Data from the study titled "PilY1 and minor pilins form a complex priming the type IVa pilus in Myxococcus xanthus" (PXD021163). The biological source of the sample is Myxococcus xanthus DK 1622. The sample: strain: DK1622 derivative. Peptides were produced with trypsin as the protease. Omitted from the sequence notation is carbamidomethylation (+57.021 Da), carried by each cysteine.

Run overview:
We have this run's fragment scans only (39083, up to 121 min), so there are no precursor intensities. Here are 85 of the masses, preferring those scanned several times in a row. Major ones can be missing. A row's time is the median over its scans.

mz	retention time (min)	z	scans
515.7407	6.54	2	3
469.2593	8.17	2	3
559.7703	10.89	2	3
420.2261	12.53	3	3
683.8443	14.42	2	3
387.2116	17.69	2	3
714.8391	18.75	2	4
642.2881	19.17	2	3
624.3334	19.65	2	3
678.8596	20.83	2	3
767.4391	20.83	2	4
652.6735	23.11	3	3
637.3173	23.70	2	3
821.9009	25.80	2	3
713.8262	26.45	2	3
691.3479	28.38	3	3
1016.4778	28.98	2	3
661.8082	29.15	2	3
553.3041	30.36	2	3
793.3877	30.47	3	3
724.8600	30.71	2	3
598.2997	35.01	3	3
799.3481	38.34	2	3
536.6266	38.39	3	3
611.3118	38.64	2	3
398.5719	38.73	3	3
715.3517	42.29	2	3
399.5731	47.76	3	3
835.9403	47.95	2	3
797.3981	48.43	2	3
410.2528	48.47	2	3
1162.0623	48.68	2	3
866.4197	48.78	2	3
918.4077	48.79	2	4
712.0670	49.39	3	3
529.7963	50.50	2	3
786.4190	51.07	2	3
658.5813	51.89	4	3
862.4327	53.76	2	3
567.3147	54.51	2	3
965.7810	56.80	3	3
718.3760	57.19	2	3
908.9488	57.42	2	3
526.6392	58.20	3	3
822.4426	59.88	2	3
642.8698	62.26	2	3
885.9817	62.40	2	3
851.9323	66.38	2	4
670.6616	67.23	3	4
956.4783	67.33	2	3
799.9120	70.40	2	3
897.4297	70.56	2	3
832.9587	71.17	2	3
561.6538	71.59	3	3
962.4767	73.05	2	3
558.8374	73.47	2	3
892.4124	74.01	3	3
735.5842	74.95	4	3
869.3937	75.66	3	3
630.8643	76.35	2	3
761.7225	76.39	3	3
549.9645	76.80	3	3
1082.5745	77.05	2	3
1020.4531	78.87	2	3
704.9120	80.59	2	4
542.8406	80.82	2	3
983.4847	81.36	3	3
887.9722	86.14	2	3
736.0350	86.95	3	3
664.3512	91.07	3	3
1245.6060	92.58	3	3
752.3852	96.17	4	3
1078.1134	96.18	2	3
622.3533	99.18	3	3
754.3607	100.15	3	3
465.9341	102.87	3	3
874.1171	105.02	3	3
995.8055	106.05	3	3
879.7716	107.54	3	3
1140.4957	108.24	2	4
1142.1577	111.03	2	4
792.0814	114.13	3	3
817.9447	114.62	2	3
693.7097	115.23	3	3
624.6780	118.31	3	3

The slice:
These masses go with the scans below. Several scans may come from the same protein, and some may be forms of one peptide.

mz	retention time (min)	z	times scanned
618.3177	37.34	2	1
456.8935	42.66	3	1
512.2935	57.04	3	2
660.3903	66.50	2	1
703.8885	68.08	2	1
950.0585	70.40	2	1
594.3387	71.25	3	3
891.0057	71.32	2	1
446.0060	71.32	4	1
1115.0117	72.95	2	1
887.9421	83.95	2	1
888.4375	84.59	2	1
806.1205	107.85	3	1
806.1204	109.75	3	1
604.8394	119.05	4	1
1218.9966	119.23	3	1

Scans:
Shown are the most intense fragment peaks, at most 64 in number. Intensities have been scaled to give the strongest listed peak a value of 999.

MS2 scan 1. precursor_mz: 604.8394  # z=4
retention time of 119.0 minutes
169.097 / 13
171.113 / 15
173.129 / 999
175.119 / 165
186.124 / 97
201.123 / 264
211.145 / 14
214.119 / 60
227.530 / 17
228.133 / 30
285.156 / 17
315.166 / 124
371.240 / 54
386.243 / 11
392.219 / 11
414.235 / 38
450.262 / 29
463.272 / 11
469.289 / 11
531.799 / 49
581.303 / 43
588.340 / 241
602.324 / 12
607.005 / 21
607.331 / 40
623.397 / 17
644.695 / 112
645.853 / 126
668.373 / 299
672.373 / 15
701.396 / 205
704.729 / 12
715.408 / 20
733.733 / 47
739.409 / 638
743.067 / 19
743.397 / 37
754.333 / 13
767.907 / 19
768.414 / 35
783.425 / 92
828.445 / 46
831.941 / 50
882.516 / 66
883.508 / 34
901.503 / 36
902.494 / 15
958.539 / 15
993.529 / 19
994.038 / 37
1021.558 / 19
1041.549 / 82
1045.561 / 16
Rank 1: SLNVALRQMLDLYVCLRPVR
Match confidence: 99%
Protein: Isocitrate dehydrogenase [NADP] (icd, Q1D6J3)
Peaks accounted for:
173.129 → a2
739.409 → y18 3+
668.373 → y16 3+
201.123 → b2
588.340 → y9 2+
701.396 → y17 3+
175.119 → y1
645.853 → y10 2+
315.166 → b3
644.695 → y15 3+
186.124 → y3 2+
783.425 → y6-NH3
882.516 → b8
214.119 → int(NV)
371.240 → y3
831.941 → y13 2+
531.799 → y8 2+
414.235 → b4
228.133 → int(LN)
450.262 → y7 2+
607.005 → y14 3+
623.397 → y5-NH3
285.156 → int(NVA)
1045.561 → y8-NH3
171.113 → int(VA)
469.289 → int(ALRQ)
386.243 → a4
392.219 → y6-NH3 2+

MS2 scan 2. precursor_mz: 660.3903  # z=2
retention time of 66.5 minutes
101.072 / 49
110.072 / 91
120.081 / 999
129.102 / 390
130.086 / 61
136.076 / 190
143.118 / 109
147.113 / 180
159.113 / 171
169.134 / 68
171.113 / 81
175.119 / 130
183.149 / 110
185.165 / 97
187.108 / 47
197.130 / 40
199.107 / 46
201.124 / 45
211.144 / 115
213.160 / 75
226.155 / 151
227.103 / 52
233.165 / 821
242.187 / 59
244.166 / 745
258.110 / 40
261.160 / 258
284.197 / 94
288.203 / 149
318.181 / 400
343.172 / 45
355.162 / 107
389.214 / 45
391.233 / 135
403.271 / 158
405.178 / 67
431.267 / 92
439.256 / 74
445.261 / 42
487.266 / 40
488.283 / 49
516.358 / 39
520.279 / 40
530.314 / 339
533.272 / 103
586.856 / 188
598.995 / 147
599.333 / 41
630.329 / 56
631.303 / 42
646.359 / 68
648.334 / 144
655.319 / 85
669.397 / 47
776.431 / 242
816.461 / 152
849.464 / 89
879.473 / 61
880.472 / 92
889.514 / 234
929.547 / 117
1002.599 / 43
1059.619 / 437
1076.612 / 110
Rank 1: FLGLLKQEFPK
Match confidence: 50%
Other candidates: FLGILKQEFPK (50%)
Protein: Isocitrate dehydrogenase [NADP] (icd, Q1D6J3)
Peaks accounted for (first sequence):
120.081 → Imm-F
233.165 → a2
244.166 → y2
1059.619 → y9
318.181 → b3
129.102 → y1-H2O
530.314 → y9 2+
261.160 → b2
776.431 → y6
889.514 → y7
586.856 → y10 2+
147.113 → y1
403.271 → a4
226.155 → y2-H2O
648.334 → y5
391.233 → y3
929.547 → b8
1076.612 → b9
143.118 → int(LG-CO)
533.272 → int(KQEF)
284.197 → int(LGL)
431.267 → b4
171.113 → int(LG)
405.178 → int(QEF)
130.086 → y1-NH3
242.187 → int(LK)
630.329 → y5-H2O
101.072 → Imm-Q
1002.599 → y8
445.261 → y7 2+
631.303 → y5-NH3
520.279 → y4
258.110 → int(QE)

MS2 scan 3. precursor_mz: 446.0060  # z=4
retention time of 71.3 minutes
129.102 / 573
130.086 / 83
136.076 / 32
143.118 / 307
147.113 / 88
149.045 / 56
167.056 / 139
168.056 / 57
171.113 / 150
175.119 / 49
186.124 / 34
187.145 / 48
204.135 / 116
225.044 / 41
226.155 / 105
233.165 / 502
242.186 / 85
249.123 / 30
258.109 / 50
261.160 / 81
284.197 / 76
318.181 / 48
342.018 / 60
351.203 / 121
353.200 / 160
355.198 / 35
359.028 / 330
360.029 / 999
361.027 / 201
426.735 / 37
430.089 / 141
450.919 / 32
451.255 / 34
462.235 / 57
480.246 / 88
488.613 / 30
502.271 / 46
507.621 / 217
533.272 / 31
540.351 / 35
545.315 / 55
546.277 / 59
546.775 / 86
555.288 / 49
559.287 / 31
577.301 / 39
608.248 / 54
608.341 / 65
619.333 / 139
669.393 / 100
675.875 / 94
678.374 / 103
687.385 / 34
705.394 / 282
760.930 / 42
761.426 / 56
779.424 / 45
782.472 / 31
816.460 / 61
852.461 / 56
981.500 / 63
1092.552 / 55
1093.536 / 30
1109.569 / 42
Rank 1: FLGLLKQEFPKEFGK
Match confidence: 50%
Other candidates: FLGILKQEFPKEFGK (50%)
Protein: Isocitrate dehydrogenase [NADP] (icd, Q1D6J3)
Peaks accounted for (first sequence):
129.102 → y1-H2O
233.165 → a2
705.394 → y6
507.621 → y13 3+
353.200 → y6 2+
619.333 → y10 2+
351.203 → y3
204.135 → y2
675.875 → y11 2+
480.246 → y4
147.113 → y1
546.775 → y9-NH3 2+
130.086 → y1-NH3
261.160 → b2
284.197 → int(LGL)
608.341 → y5
981.500 → y8
546.277 → y9-H2O 2+
462.235 → y4-H2O
852.461 → y7
761.426 → y13 2+ isotope
545.315 → y14 3+
555.288 → y9 2+
318.181 → b3
760.930 → y13 2+
1109.569 → y9
426.735 → y7 2+
355.198 → int(PKE)
451.255 → y11 3+ isotope
687.385 → y6-H2O
186.124 → y2-H2O
450.919 → y11 3+
559.287 → int(PKEFG)
533.272 → int(KQEF)
488.613 → y12 3+

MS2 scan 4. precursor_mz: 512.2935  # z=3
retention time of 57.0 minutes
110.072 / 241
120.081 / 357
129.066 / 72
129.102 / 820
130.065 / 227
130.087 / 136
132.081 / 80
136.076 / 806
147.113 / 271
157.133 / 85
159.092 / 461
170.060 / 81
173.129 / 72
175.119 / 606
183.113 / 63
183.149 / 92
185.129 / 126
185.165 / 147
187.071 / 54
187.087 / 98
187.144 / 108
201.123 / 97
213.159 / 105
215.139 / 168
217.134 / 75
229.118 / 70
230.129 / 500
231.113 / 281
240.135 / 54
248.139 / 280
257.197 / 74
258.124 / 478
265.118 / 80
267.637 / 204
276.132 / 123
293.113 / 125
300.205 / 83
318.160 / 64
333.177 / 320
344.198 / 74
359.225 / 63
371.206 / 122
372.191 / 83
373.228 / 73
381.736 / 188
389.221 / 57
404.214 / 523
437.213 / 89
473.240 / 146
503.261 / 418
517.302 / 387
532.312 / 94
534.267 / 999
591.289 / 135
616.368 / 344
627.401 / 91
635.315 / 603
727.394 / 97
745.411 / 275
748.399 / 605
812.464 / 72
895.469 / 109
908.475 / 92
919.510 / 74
Rank 1: KKIAWYEVLAGEK
Match confidence: 99%
Protein: Isocitrate dehydrogenase [NADP] (icd, Q1D6J3)
Peaks accounted for:
129.102 → b2 2+
136.076 → Imm-Y
404.214 → y4
159.092 → Imm-W
517.302 → y5
616.368 → y6
333.177 → y3
745.411 → y7
147.113 → y1
130.087 → y1-NH3
371.206 → int(IAW)
727.394 → y7-H2O
908.475 → y8
627.401 → b5
257.197 → b2
919.510 → b7

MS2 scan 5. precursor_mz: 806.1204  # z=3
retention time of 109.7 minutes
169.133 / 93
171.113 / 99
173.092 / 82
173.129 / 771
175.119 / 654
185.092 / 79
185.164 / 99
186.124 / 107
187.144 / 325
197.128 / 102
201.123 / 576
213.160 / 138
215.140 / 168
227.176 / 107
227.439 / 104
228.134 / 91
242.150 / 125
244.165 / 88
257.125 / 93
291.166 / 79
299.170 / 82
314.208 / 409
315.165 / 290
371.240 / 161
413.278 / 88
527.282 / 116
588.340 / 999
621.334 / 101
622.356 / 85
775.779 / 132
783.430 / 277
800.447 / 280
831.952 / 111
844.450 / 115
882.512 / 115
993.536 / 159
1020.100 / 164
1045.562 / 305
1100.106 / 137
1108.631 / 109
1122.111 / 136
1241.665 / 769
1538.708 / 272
Same neutral mass as scan 1, at another charge, but 9 min earlier. Recurring here: that scan's b2, b3, b8, y1, y3, y3 2+, y9 2+ and y13 2+.
Rank 1: SLNVALRQMLDLYVCLRPVR
Match confidence: 90%
Protein: Isocitrate dehydrogenase [NADP] (icd, Q1D6J3)
Peaks accounted for:
588.340 → y9 2+
173.129 → a2
1241.665 → b11
175.119 → y1
201.123 → b2
1045.562 → y8-NH3
315.165 → b3
800.447 → y6
783.430 → y6-NH3
371.240 → y3
993.536 → y16-NH3 2+
1100.106 → y18-NH3 2+
882.512 → b8
831.952 → y13 2+
1108.631 → y18 2+
186.124 → y3 2+
197.128 → int(PV)
621.334 → b11 2+
171.113 → int(VA)
169.133 → int(PV-CO)
228.134 → int(LN)

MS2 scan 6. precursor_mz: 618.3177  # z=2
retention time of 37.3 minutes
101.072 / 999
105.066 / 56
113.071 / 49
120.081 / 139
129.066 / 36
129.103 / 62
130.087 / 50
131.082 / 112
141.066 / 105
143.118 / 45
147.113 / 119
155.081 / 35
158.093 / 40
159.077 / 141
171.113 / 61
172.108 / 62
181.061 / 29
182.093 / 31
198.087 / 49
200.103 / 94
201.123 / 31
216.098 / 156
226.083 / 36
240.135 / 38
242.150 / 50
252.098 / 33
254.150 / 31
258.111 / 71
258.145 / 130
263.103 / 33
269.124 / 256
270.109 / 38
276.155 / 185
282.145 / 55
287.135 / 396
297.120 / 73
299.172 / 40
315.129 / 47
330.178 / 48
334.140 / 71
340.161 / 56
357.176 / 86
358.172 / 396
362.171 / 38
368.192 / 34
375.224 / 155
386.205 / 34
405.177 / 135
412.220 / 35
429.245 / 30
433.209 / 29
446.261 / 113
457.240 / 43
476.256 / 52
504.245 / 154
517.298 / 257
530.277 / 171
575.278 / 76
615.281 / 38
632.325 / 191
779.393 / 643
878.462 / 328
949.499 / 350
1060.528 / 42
Rank 1: ASQAVFDAAVEK
Match confidence: 99%
Protein: Isocitrate dehydrogenase [NADP] (icd, Q1D6J3)
Peaks accounted for:
101.072 → Imm-Q
779.393 → y7
358.172 → b4
287.135 → b3
949.499 → y9
878.462 → y8
517.298 → y5
269.124 → b3-H2O
632.325 → y6
276.155 → y2
530.277 → y10-H2O 2+
216.098 → int(SQ)
375.224 → y3
159.077 → b2
120.081 → Imm-F
405.177 → int(FDAA)
258.145 → y2-H2O
147.113 → y1
446.261 → y4
131.082 → a2
141.066 → b2-H2O
200.103 → int(QA)
357.176 → int(DAAV)
334.140 → int(FDA)
258.111 → int(DAA)
172.108 → int(QA-CO)
129.103 → y1-H2O
171.113 → int(AV)
340.161 → b4-H2O
242.150 → int(AAV)
130.087 → y1-NH3
198.087 → int(SQ-H2O)
330.178 → a4
143.118 → int(AV-CO)
457.240 → b5
1060.528 → y10-NH3
299.172 → int(QAV)
270.109 → b3-NH3
362.171 → int(VFD)
386.205 → int(SQAV)
263.103 → int(FD)
429.245 → a5
433.209 → int(AVFD)

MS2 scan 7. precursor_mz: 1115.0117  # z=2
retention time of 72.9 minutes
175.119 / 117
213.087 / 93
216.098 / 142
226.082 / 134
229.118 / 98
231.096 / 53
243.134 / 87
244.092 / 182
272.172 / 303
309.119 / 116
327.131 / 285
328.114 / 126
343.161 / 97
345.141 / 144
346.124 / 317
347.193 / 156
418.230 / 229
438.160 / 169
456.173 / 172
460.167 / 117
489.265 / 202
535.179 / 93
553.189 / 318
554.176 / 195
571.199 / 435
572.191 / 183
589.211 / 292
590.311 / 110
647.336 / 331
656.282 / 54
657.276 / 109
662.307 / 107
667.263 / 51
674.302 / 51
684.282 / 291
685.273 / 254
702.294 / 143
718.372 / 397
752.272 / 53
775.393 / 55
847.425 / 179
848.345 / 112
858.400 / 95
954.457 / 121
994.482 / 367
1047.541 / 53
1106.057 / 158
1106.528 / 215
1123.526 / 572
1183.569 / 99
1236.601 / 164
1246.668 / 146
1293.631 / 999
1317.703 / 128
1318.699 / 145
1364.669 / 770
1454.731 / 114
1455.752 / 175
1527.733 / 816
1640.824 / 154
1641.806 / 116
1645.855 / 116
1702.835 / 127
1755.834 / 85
Rank 1: ENTEDIYAGIEFEAGTAAAEK
Match confidence: 99%
Protein: Isocitrate dehydrogenase [NADP] (icd, Q1D6J3)
Peaks accounted for:
1293.631 → y13
1527.733 → y15
1364.669 → y14
1123.526 → y11
571.199 → b5-H2O
718.372 → y8
994.482 → y10
647.336 → y7
346.124 → int(TED)
589.211 → b5
684.282 → b6-H2O
327.131 → b3-H2O
685.273 → b6-NH3
418.230 → y4
489.265 → y5
244.092 → b2
456.173 → b4-H2O
1236.601 → y12
347.193 → y3
1640.824 → y16
345.141 → b3
702.294 → b6
216.098 → a2
226.082 → b2-H2O
328.114 → b3-NH3
460.167 → int(NTED)
590.311 → y6
213.087 → int(TE-H2O)
243.134 → int(IE)
1755.834 → y17
231.096 → int(TE)
674.302 → a6
Further peaks fit a co-eluting peptide: LDNLASCHASLSALLSSSEPR (2+, m/z 1114.55): y1 175.119, b2 229.118, y2 272.172, b3 343.161, y6 662.307, y7 775.393, y12 1246.668, y13 1317.703

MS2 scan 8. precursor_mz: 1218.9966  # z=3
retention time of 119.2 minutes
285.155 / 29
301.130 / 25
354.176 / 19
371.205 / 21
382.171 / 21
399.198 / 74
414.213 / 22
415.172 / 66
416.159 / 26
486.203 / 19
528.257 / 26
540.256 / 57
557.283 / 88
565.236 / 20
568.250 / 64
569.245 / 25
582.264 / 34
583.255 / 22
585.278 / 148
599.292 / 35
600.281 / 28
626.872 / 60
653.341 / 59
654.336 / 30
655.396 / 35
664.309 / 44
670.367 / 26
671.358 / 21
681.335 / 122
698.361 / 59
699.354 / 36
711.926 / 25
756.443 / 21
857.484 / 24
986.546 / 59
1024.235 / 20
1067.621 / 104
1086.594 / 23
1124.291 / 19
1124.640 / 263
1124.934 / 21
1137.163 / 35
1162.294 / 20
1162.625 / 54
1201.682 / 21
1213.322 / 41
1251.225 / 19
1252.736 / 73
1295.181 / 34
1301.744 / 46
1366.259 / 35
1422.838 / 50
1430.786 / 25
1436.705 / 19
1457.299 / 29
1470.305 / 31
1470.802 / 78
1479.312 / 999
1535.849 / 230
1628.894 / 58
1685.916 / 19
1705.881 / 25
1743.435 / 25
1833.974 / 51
Rank 1: AVNNWLPEETVEAFRTYLVGIKGPLTTPVGGGIR
Match confidence: 99%
Protein: Isocitrate dehydrogenase [NADP] (icd, Q1D6J3)
Peaks accounted for:
1479.312 → y28 2+
1124.640 → y12
1535.849 → y29 2+
585.278 → b5
681.335 → b6-NH3
1067.621 → y11
557.283 → a5
1470.802 → y28-NH3 2+
399.198 → b4
1252.736 → y13
415.172 → int(NNW)
568.250 → b5-NH3
626.872 → y13 2+
698.361 → b6
1628.894 → y30 2+
1162.625 → y32 3+ isotope
1422.838 → y15
1301.744 → y25 2+
1213.322 → precursor-NH3 3+
1137.163 → y22 2+
655.396 → y7
1366.259 → y26 2+
1470.305 → y28-H2O 2+
285.155 → b3
670.367 → a6
528.257 → int(NNWL)
301.130 → int(NW)
711.926 → y15 2+
1430.786 → y27 2+
857.484 → y9
414.213 → int(NWL)
1201.682 → y23 2+
382.171 → b4-NH3
756.443 → y8
371.205 → a4
1162.294 → y32 3+
1685.916 → y31 2+
1251.225 → y24 2+

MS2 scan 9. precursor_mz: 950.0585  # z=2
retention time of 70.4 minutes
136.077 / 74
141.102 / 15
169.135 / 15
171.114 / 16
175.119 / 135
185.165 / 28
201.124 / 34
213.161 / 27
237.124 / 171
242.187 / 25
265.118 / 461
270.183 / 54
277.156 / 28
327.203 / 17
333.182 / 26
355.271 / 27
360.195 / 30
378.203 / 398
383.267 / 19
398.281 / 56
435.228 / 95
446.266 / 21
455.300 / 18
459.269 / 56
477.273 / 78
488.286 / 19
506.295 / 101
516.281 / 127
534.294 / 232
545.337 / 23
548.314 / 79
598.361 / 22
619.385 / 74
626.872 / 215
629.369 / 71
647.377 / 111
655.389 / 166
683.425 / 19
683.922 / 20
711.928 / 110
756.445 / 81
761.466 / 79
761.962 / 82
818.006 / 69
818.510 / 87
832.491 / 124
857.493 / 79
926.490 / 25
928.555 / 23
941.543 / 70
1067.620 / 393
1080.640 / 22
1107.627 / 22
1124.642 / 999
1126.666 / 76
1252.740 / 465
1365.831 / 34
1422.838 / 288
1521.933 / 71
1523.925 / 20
Relative to scan 8, this peptide measures about 1755.87 Da lighter. Recurring here: that scan's y8, y9, y11, y12, y13, y13 2+, y15 and y15 2+.
Rank 1: TYLVGIKGPLTTPVGGGIR
Match confidence: 99%
Protein: Isocitrate dehydrogenase [NADP] (icd, Q1D6J3)
Peaks accounted for:
1124.642 → y12
1252.740 → y13
265.118 → b2
378.203 → b3
1067.620 → y11
1422.838 → y15
534.294 → b5
626.872 → y13 2+
237.124 → a2
655.389 → y7
175.119 → y1
516.281 → b5-H2O
832.491 → b8
647.377 → b6
711.928 → y15 2+
506.295 → a5
818.510 → y17 2+ isotope
761.962 → y16 2+ isotope
756.445 → y8
761.466 → y16 2+
857.493 → y9
477.273 → b4
1126.666 → b11-NH3
619.385 → a6
136.077 → Imm-Y
629.369 → b6-H2O
1521.933 → y16
941.543 → precursor-NH3 2+
818.006 → y17 2+
459.269 → y5
270.183 → int(LVG)
1365.831 → y14
360.195 → b3-H2O
277.156 → int(YL)
185.165 → int(LV-CO)
213.161 → int(LV)
242.187 → int(IK)
1107.627 → y12-NH3
683.922 → y14 2+ isotope
383.267 → int(LVGI)
683.425 → y14 2+
171.114 → int(GI)

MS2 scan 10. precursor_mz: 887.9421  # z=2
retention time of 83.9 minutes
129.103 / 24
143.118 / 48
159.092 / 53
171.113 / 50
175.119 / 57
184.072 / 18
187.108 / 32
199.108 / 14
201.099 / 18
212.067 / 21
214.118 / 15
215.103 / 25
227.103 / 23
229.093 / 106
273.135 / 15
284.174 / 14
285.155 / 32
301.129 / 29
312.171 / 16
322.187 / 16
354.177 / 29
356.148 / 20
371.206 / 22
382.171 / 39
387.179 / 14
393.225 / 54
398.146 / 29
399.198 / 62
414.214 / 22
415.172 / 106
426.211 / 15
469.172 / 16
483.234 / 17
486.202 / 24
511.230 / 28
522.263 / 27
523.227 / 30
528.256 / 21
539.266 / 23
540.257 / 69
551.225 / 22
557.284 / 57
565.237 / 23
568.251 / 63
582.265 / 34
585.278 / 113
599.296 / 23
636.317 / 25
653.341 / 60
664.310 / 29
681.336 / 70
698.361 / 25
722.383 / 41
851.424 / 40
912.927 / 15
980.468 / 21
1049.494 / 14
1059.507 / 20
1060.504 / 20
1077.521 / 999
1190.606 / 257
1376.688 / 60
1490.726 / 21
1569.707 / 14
Against scan 8, the neutral mass is about 1880.10 Da lighter. Recurring here: that scan's b3, b4, b5 and b6. Shifted by that mass, divided by the ion's charge: that scan's y28 2+ to 539.266 (y9 2+ here).
Rank 1: AVNNWLPEETVEAFR
Match confidence: 99%
Protein: Isocitrate dehydrogenase [NADP] (icd, Q1D6J3)
Peaks accounted for:
1077.521 → y9
1190.606 → y10
585.278 → b5
415.172 → int(NNW)
229.093 → int(NN)
681.336 → b6-NH3
568.251 → b5-NH3
399.198 → b4
1376.688 → y11
557.284 → a5
175.119 → y1
393.225 → y3
159.092 → Imm-W
171.113 → b2
143.118 → a2
722.383 → y6
851.424 → y7
382.171 → b4-NH3
285.155 → b3
301.129 → int(NW)
522.263 → y4
698.361 → b6
539.266 → y9 2+
227.103 → int(PE)
414.214 → int(NWL)
371.206 → a4
980.468 → y8
1490.726 → y12
528.256 → int(NNWL)
1060.504 → y9-NH3
1059.507 → y9-H2O
201.099 → int(NN-CO)
322.187 → y2
273.135 → int(NW-CO)
214.118 → int(VN)
199.108 → int(PE-CO)

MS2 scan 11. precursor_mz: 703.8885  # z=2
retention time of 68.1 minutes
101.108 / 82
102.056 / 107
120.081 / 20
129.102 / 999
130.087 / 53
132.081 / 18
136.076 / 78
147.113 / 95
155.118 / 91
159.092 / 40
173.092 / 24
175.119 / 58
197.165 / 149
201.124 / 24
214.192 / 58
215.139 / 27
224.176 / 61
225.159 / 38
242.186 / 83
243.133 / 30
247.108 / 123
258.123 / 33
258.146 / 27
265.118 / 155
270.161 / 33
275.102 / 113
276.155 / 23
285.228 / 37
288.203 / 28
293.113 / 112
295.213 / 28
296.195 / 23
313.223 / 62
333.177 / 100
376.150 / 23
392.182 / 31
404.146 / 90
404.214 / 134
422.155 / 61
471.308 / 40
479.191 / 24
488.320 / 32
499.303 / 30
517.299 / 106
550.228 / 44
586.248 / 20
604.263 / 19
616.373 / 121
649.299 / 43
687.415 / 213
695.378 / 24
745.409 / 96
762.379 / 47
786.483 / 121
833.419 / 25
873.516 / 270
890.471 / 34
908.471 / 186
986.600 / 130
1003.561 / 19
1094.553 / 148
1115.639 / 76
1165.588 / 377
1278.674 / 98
Relative to scan 4, this peptide measures about 128.10 Da lighter. The peaks in common include that scan's y1, y3, y4, y5, y7 and y8. Shifted by that mass: scan 4's b5 to 499.303 (b4 here).
Rank 1: KIAWYEVLAGEK
Match confidence: 99%
Protein: Isocitrate dehydrogenase [NADP] (icd, Q1D6J3)
Peaks accounted for:
129.102 → y1-H2O
1165.588 → y10
908.471 → y8
1094.553 → y9
404.214 → y4
102.056 → Imm-E
517.299 → y5
333.177 → y3
1278.674 → y11
745.409 → y7
147.113 → y1
242.186 → b2
101.108 → a1
136.076 → Imm-Y
313.223 → b3
224.176 → b2-H2O
214.192 → a2
130.087 → y1-NH3
550.228 → int(AWYE)
471.308 → a4
159.092 → Imm-W
225.159 → b2-NH3
285.228 → a3
890.471 → b7
392.182 → int(YEV)
499.303 → b4
295.213 → b3-H2O
258.146 → y2-H2O
479.191 → int(WYE)
695.378 → precursor-NH3 2+
276.155 → y2
296.195 → b3-NH3
1003.561 → b8

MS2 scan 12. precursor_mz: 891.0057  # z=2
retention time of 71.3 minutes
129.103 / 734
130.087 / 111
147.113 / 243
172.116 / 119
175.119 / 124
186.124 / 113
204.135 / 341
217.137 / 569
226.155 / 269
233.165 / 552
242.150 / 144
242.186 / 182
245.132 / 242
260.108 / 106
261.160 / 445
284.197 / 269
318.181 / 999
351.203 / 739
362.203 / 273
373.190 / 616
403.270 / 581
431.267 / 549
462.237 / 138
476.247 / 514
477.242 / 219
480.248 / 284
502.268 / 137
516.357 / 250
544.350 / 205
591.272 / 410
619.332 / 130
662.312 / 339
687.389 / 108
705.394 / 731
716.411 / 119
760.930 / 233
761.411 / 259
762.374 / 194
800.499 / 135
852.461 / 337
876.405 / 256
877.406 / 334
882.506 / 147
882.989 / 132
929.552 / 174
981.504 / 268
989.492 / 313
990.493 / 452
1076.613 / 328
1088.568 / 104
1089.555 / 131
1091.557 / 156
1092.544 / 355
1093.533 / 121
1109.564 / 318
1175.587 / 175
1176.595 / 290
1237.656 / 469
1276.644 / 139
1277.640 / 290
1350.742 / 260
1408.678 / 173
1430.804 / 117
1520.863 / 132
Rank 1: FLGLLKQEFPKEFGK
Match confidence: 50%
Other candidates: FLGILKQEFPKEFGK (50%)
Protein: Isocitrate dehydrogenase [NADP] (icd, Q1D6J3)
Peaks accounted for (first sequence):
318.181 → b3
351.203 → y3
129.103 → y1-H2O
705.394 → y6
403.270 → a4
233.165 → a2
431.267 → b4
1237.656 → y10
261.160 → b2
1092.544 → y9-NH3
204.135 → y2
852.461 → y7
1076.613 → b9
1109.564 → y9
480.248 → y4
284.197 → int(LGL)
226.155 → int(PK)
981.504 → y8
1350.742 → y11
516.357 → a5
147.113 → y1
760.930 → y13 2+
544.350 → b5
242.186 → int(LK)
929.552 → b8
1091.557 → y9-H2O
462.237 → y4-H2O
502.268 → int(EFPK)
800.499 → b7
1520.863 → y13
619.332 → y10 2+
1430.804 → b12
186.124 → y2-H2O
130.087 → y1-NH3
687.389 → y6-H2O
Further peaks fit a co-eluting peptide: MIQMTSVLDVADNSGAK (2+, m/z 890.43): b2 245.132, y4 362.203, b3 373.190, y5 476.247, y6 591.272, y7 662.312, y9 876.405, y10 989.492, y12 1175.587, y13 1276.644

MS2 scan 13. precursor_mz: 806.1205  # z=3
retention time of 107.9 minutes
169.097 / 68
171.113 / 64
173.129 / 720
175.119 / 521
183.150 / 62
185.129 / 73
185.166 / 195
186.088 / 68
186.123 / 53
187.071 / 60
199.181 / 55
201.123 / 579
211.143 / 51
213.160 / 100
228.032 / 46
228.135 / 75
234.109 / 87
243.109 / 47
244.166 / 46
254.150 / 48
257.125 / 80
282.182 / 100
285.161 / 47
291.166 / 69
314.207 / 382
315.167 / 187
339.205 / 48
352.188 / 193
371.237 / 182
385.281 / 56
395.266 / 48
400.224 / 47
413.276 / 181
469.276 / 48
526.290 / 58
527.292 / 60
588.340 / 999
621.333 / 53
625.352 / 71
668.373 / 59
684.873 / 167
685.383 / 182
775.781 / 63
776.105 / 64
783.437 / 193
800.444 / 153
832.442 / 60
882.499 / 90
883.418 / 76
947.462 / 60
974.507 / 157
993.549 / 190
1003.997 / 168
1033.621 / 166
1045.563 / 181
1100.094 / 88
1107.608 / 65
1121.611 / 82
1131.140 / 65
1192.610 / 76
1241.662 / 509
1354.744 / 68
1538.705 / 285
Same precursor as scan 5, but 2 min earlier. The peaks in common include scan 5's b8, b11, b11 2+, y1, y3, y3 2+, y6 and y9 2+.
Rank 1: SLNVALRQMLDLYVCLRPVR
Match confidence: 90%
Protein: Isocitrate dehydrogenase [NADP] (icd, Q1D6J3)
Peaks accounted for:
588.340 → y9 2+
173.129 → a2
201.123 → b2
175.119 → y1
1241.662 → b11
783.437 → y6-NH3
993.549 → y16-NH3 2+
315.167 → b3
371.237 → y3
1045.563 → y8-NH3
800.444 → y6
882.499 → b8
1100.094 → y18-NH3 2+
1121.611 → b19 2+
228.135 → int(LN)
185.129 → int(AL)
1354.744 → b12
171.113 → int(VA)
186.123 → y3 2+
621.333 → b11 2+
Further peaks fit a co-eluting peptide: SIIVLGAGAVGCEFASVFNHVGSK (3+, m/z 807.09): y3 291.166, b3 314.207, b4 413.276, y5 527.292, y9 974.507, y11 1192.610, y14 1538.705

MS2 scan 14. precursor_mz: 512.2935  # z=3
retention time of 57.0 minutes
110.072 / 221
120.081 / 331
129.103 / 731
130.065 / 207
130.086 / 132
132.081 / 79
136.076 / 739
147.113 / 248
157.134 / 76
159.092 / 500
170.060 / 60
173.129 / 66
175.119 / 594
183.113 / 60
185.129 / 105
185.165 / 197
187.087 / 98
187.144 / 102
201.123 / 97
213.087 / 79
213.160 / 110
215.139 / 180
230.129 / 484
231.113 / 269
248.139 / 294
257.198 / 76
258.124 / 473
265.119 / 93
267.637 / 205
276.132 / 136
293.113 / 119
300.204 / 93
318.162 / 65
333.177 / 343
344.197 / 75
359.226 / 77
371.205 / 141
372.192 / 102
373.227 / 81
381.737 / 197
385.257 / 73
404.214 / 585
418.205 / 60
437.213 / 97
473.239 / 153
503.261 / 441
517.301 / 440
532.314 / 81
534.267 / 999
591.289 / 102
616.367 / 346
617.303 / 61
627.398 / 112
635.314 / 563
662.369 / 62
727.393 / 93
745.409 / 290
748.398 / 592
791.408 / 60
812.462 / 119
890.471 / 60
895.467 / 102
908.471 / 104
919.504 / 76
The same precursor as scan 4 and at about the same time. Shared peaks include that scan's b7, y1, y3, y4, y5, y6, y7 and y8.
Rank 1: KKIAWYEVLAGEK
Match confidence: 99%
Protein: Isocitrate dehydrogenase [NADP] (icd, Q1D6J3)
Peaks accounted for:
534.267 → int(IAWY)
136.076 → Imm-Y
129.103 → b2 2+
404.214 → y4
159.092 → Imm-W
517.301 → y5
616.367 → y6
333.177 → y3
745.409 → y7
147.113 → y1
371.205 → int(IAW)
130.086 → y1-NH3
627.398 → b5
908.471 → y8
727.393 → y7-H2O
919.504 → b7
257.198 → b2

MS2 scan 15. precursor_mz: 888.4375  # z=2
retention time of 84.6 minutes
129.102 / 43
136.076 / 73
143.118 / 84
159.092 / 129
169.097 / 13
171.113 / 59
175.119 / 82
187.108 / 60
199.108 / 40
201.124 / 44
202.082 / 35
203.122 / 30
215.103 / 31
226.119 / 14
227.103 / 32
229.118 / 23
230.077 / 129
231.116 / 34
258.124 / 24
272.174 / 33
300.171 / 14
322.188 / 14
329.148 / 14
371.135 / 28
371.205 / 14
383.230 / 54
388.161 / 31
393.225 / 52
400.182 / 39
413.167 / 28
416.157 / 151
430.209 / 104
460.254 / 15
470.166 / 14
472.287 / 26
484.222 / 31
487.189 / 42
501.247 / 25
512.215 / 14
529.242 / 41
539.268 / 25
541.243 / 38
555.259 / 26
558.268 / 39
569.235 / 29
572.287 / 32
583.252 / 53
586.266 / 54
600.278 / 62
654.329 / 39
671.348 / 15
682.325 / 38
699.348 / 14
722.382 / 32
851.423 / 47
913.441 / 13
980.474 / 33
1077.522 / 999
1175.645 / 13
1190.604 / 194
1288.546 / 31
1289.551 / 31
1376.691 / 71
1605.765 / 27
Compared with scan 10, the neutral mass is about 0.99 Da heavier. The peaks in common include that scan's y3, y6, y7, y8, y9, y9 2+, y10 and y11. Shifted by that mass: that scan's b4 to 400.182, b5 to 586.266, b6 to 699.348.
Rank 1: AVN[Deamidated]NWLPEETVEAFR
Match confidence: 70%
Other candidates: AVNN[Deamidated]WLPEETVEAFR (30%)
Protein: Isocitrate dehydrogenase [NADP] (icd, Q1D6J3)
Peaks accounted for (first sequence):
1077.522 → y9
1190.604 → y10
416.157 → int(N[Deamidated]NW)
230.077 → int(N[Deamidated]N)
159.092 → Imm-W
143.118 → a2
175.119 → y1
1376.691 → y11
187.108 → int(VN[Deamidated]-CO)
171.113 → b2
586.266 → b5
393.225 → y3
851.423 → y7
201.124 → int(TV)
529.242 → int(N[Deamidated]NWL)
199.108 → int(PE-CO)
558.268 → a5
400.182 → b4
682.325 → b6-NH3
202.082 → int(N[Deamidated]N-CO)
980.474 → y8
272.174 → int(WL-CO)
722.382 → y6
227.103 → int(PE)
215.103 → int(VN[Deamidated])
569.235 → b5-NH3
1605.765 → y13
539.268 → y9 2+
229.118 → int(VE)
671.348 → a6
329.148 → int(VN[Deamidated]N)
699.348 → b6
300.171 → int(WL)
322.188 → y2

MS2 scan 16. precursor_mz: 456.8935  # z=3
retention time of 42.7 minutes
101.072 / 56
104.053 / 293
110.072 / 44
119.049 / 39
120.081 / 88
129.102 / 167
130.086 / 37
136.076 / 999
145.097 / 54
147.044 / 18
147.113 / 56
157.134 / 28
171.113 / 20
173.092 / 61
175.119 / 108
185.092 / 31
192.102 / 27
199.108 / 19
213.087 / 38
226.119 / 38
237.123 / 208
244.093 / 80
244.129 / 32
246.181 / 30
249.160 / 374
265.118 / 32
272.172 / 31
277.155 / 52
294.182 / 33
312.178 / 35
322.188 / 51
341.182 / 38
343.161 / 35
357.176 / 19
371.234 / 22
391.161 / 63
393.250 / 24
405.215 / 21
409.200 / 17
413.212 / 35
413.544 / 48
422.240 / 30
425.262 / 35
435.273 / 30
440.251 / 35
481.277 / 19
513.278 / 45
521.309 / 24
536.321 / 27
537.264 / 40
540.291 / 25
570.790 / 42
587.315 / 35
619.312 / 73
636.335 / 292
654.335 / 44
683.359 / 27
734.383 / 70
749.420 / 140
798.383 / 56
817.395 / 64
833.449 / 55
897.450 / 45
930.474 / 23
Rank 1: MPDKVDM[Oxidation]TIFR
Match confidence: 99%
Protein: Isocitrate dehydrogenase [NADP] (icd, Q1D6J3)
Peaks accounted for:
104.053 → Imm-M
175.119 → y1
120.081 → Imm-F
619.312 → y10 2+
734.383 → y6-CH4SO
798.383 → y6
833.449 → y7-CH4SO
322.188 → y2
413.544 → y10 3+ isotope
513.278 → y8 2+
897.450 → y7
570.790 → y9 2+
413.212 → y10 3+
587.315 → y10-CH4SO 2+
435.273 → y3
536.321 → y4
683.359 → y5
481.277 → y8-CH4SO 2+
Further peaks fit a co-eluting peptide: YLDQFVK (2+, m/z 456.75): y1 147.113, y2 246.181, b2 277.155, y3 393.250, y4 521.309, y5 636.335, y6 749.420

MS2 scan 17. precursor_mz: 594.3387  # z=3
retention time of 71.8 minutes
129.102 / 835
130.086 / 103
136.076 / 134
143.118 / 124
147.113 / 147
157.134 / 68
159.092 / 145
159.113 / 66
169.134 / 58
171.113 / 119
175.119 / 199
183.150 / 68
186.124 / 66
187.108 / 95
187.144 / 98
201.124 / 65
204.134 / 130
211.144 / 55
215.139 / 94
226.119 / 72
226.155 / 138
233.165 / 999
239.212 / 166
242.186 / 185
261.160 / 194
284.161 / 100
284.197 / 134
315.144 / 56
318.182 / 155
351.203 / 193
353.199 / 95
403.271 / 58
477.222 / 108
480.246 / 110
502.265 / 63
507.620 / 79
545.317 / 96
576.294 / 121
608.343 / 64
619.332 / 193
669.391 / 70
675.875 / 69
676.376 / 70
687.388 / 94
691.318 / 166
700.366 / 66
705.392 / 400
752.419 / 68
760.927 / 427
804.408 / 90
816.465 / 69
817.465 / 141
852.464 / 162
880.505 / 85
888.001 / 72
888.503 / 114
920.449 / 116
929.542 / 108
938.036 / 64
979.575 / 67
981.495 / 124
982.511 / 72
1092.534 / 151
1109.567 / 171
Rank 1: FLGLLKQEFPKEFGK
Match confidence: 50%
Other candidates: FLGILKQEFPKEFGK (50%)
Protein: Isocitrate dehydrogenase [NADP] (icd, Q1D6J3)
Peaks accounted for (first sequence):
233.165 → a2
129.102 → y1-H2O
760.927 → y13 2+
705.392 → y6
261.160 → b2
351.203 → y3
619.332 → y10 2+
242.186 → int(LK)
1109.567 → y9
852.464 → y7
318.182 → b3
1092.534 → y9-NH3
147.113 → y1
817.465 → y14 2+
226.155 → int(PK)
284.197 → int(LGL)
204.134 → y2
143.118 → int(LG-CO)
981.495 → y8
171.113 → int(LG)
480.246 → y4
929.542 → b8
130.086 → y1-NH3
545.317 → y14 3+
187.108 → y2-NH3
353.199 → y6 2+
687.388 → y6-H2O
507.620 → y13 3+
676.376 → y11 2+ isotope
675.875 → y11 2+
752.419 → y13-NH3 2+
186.124 → y2-H2O
608.343 → y5
502.265 → int(EFPK)

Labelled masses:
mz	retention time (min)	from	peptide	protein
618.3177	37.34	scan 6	ASQAVFDAAVEK	icd
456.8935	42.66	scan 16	MPDKVDM[Oxidation]TIFR	icd
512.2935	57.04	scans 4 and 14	KKIAWYEVLAGEK	icd
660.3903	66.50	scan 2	FLGLLKQEFPK (I or L uncertain)	icd
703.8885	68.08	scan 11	KIAWYEVLAGEK	icd
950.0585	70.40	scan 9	TYLVGIKGPLTTPVGGGIR	icd
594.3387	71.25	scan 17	FLGLLKQEFPKEFGK (I or L uncertain)	icd
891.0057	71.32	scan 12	FLGLLKQEFPKEFGK (I or L uncertain)	icd
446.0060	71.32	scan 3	FLGLLKQEFPKEFGK (I or L uncertain)	icd
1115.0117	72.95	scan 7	ENTEDIYAGIEFEAGTAAAEK	icd
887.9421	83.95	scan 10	AVNNWLPEETVEAFR	icd
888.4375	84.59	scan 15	AVN[Deamidated]NWLPEETVEAFR (site uncertain)	icd
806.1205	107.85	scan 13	SLNVALRQMLDLYVCLRPVR	icd
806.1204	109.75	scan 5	SLNVALRQMLDLYVCLRPVR	icd
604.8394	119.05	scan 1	SLNVALRQMLDLYVCLRPVR	icd
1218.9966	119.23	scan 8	AVNNWLPEETVEAFRTYLVGIKGPLTTPVGGGIR	icd

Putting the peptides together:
- Scans 1, 2, 3, 4, 5, 6, 7, 8, 9, 10, 11, 12, 13, 14, 15, 16 and 17: 11 peptides of Isocitrate dehydrogenase [NADP] (icd, Q1D6J3). These scans cover residues 40-51, 57-69, 73-126 and 137-183 of its 432 residues.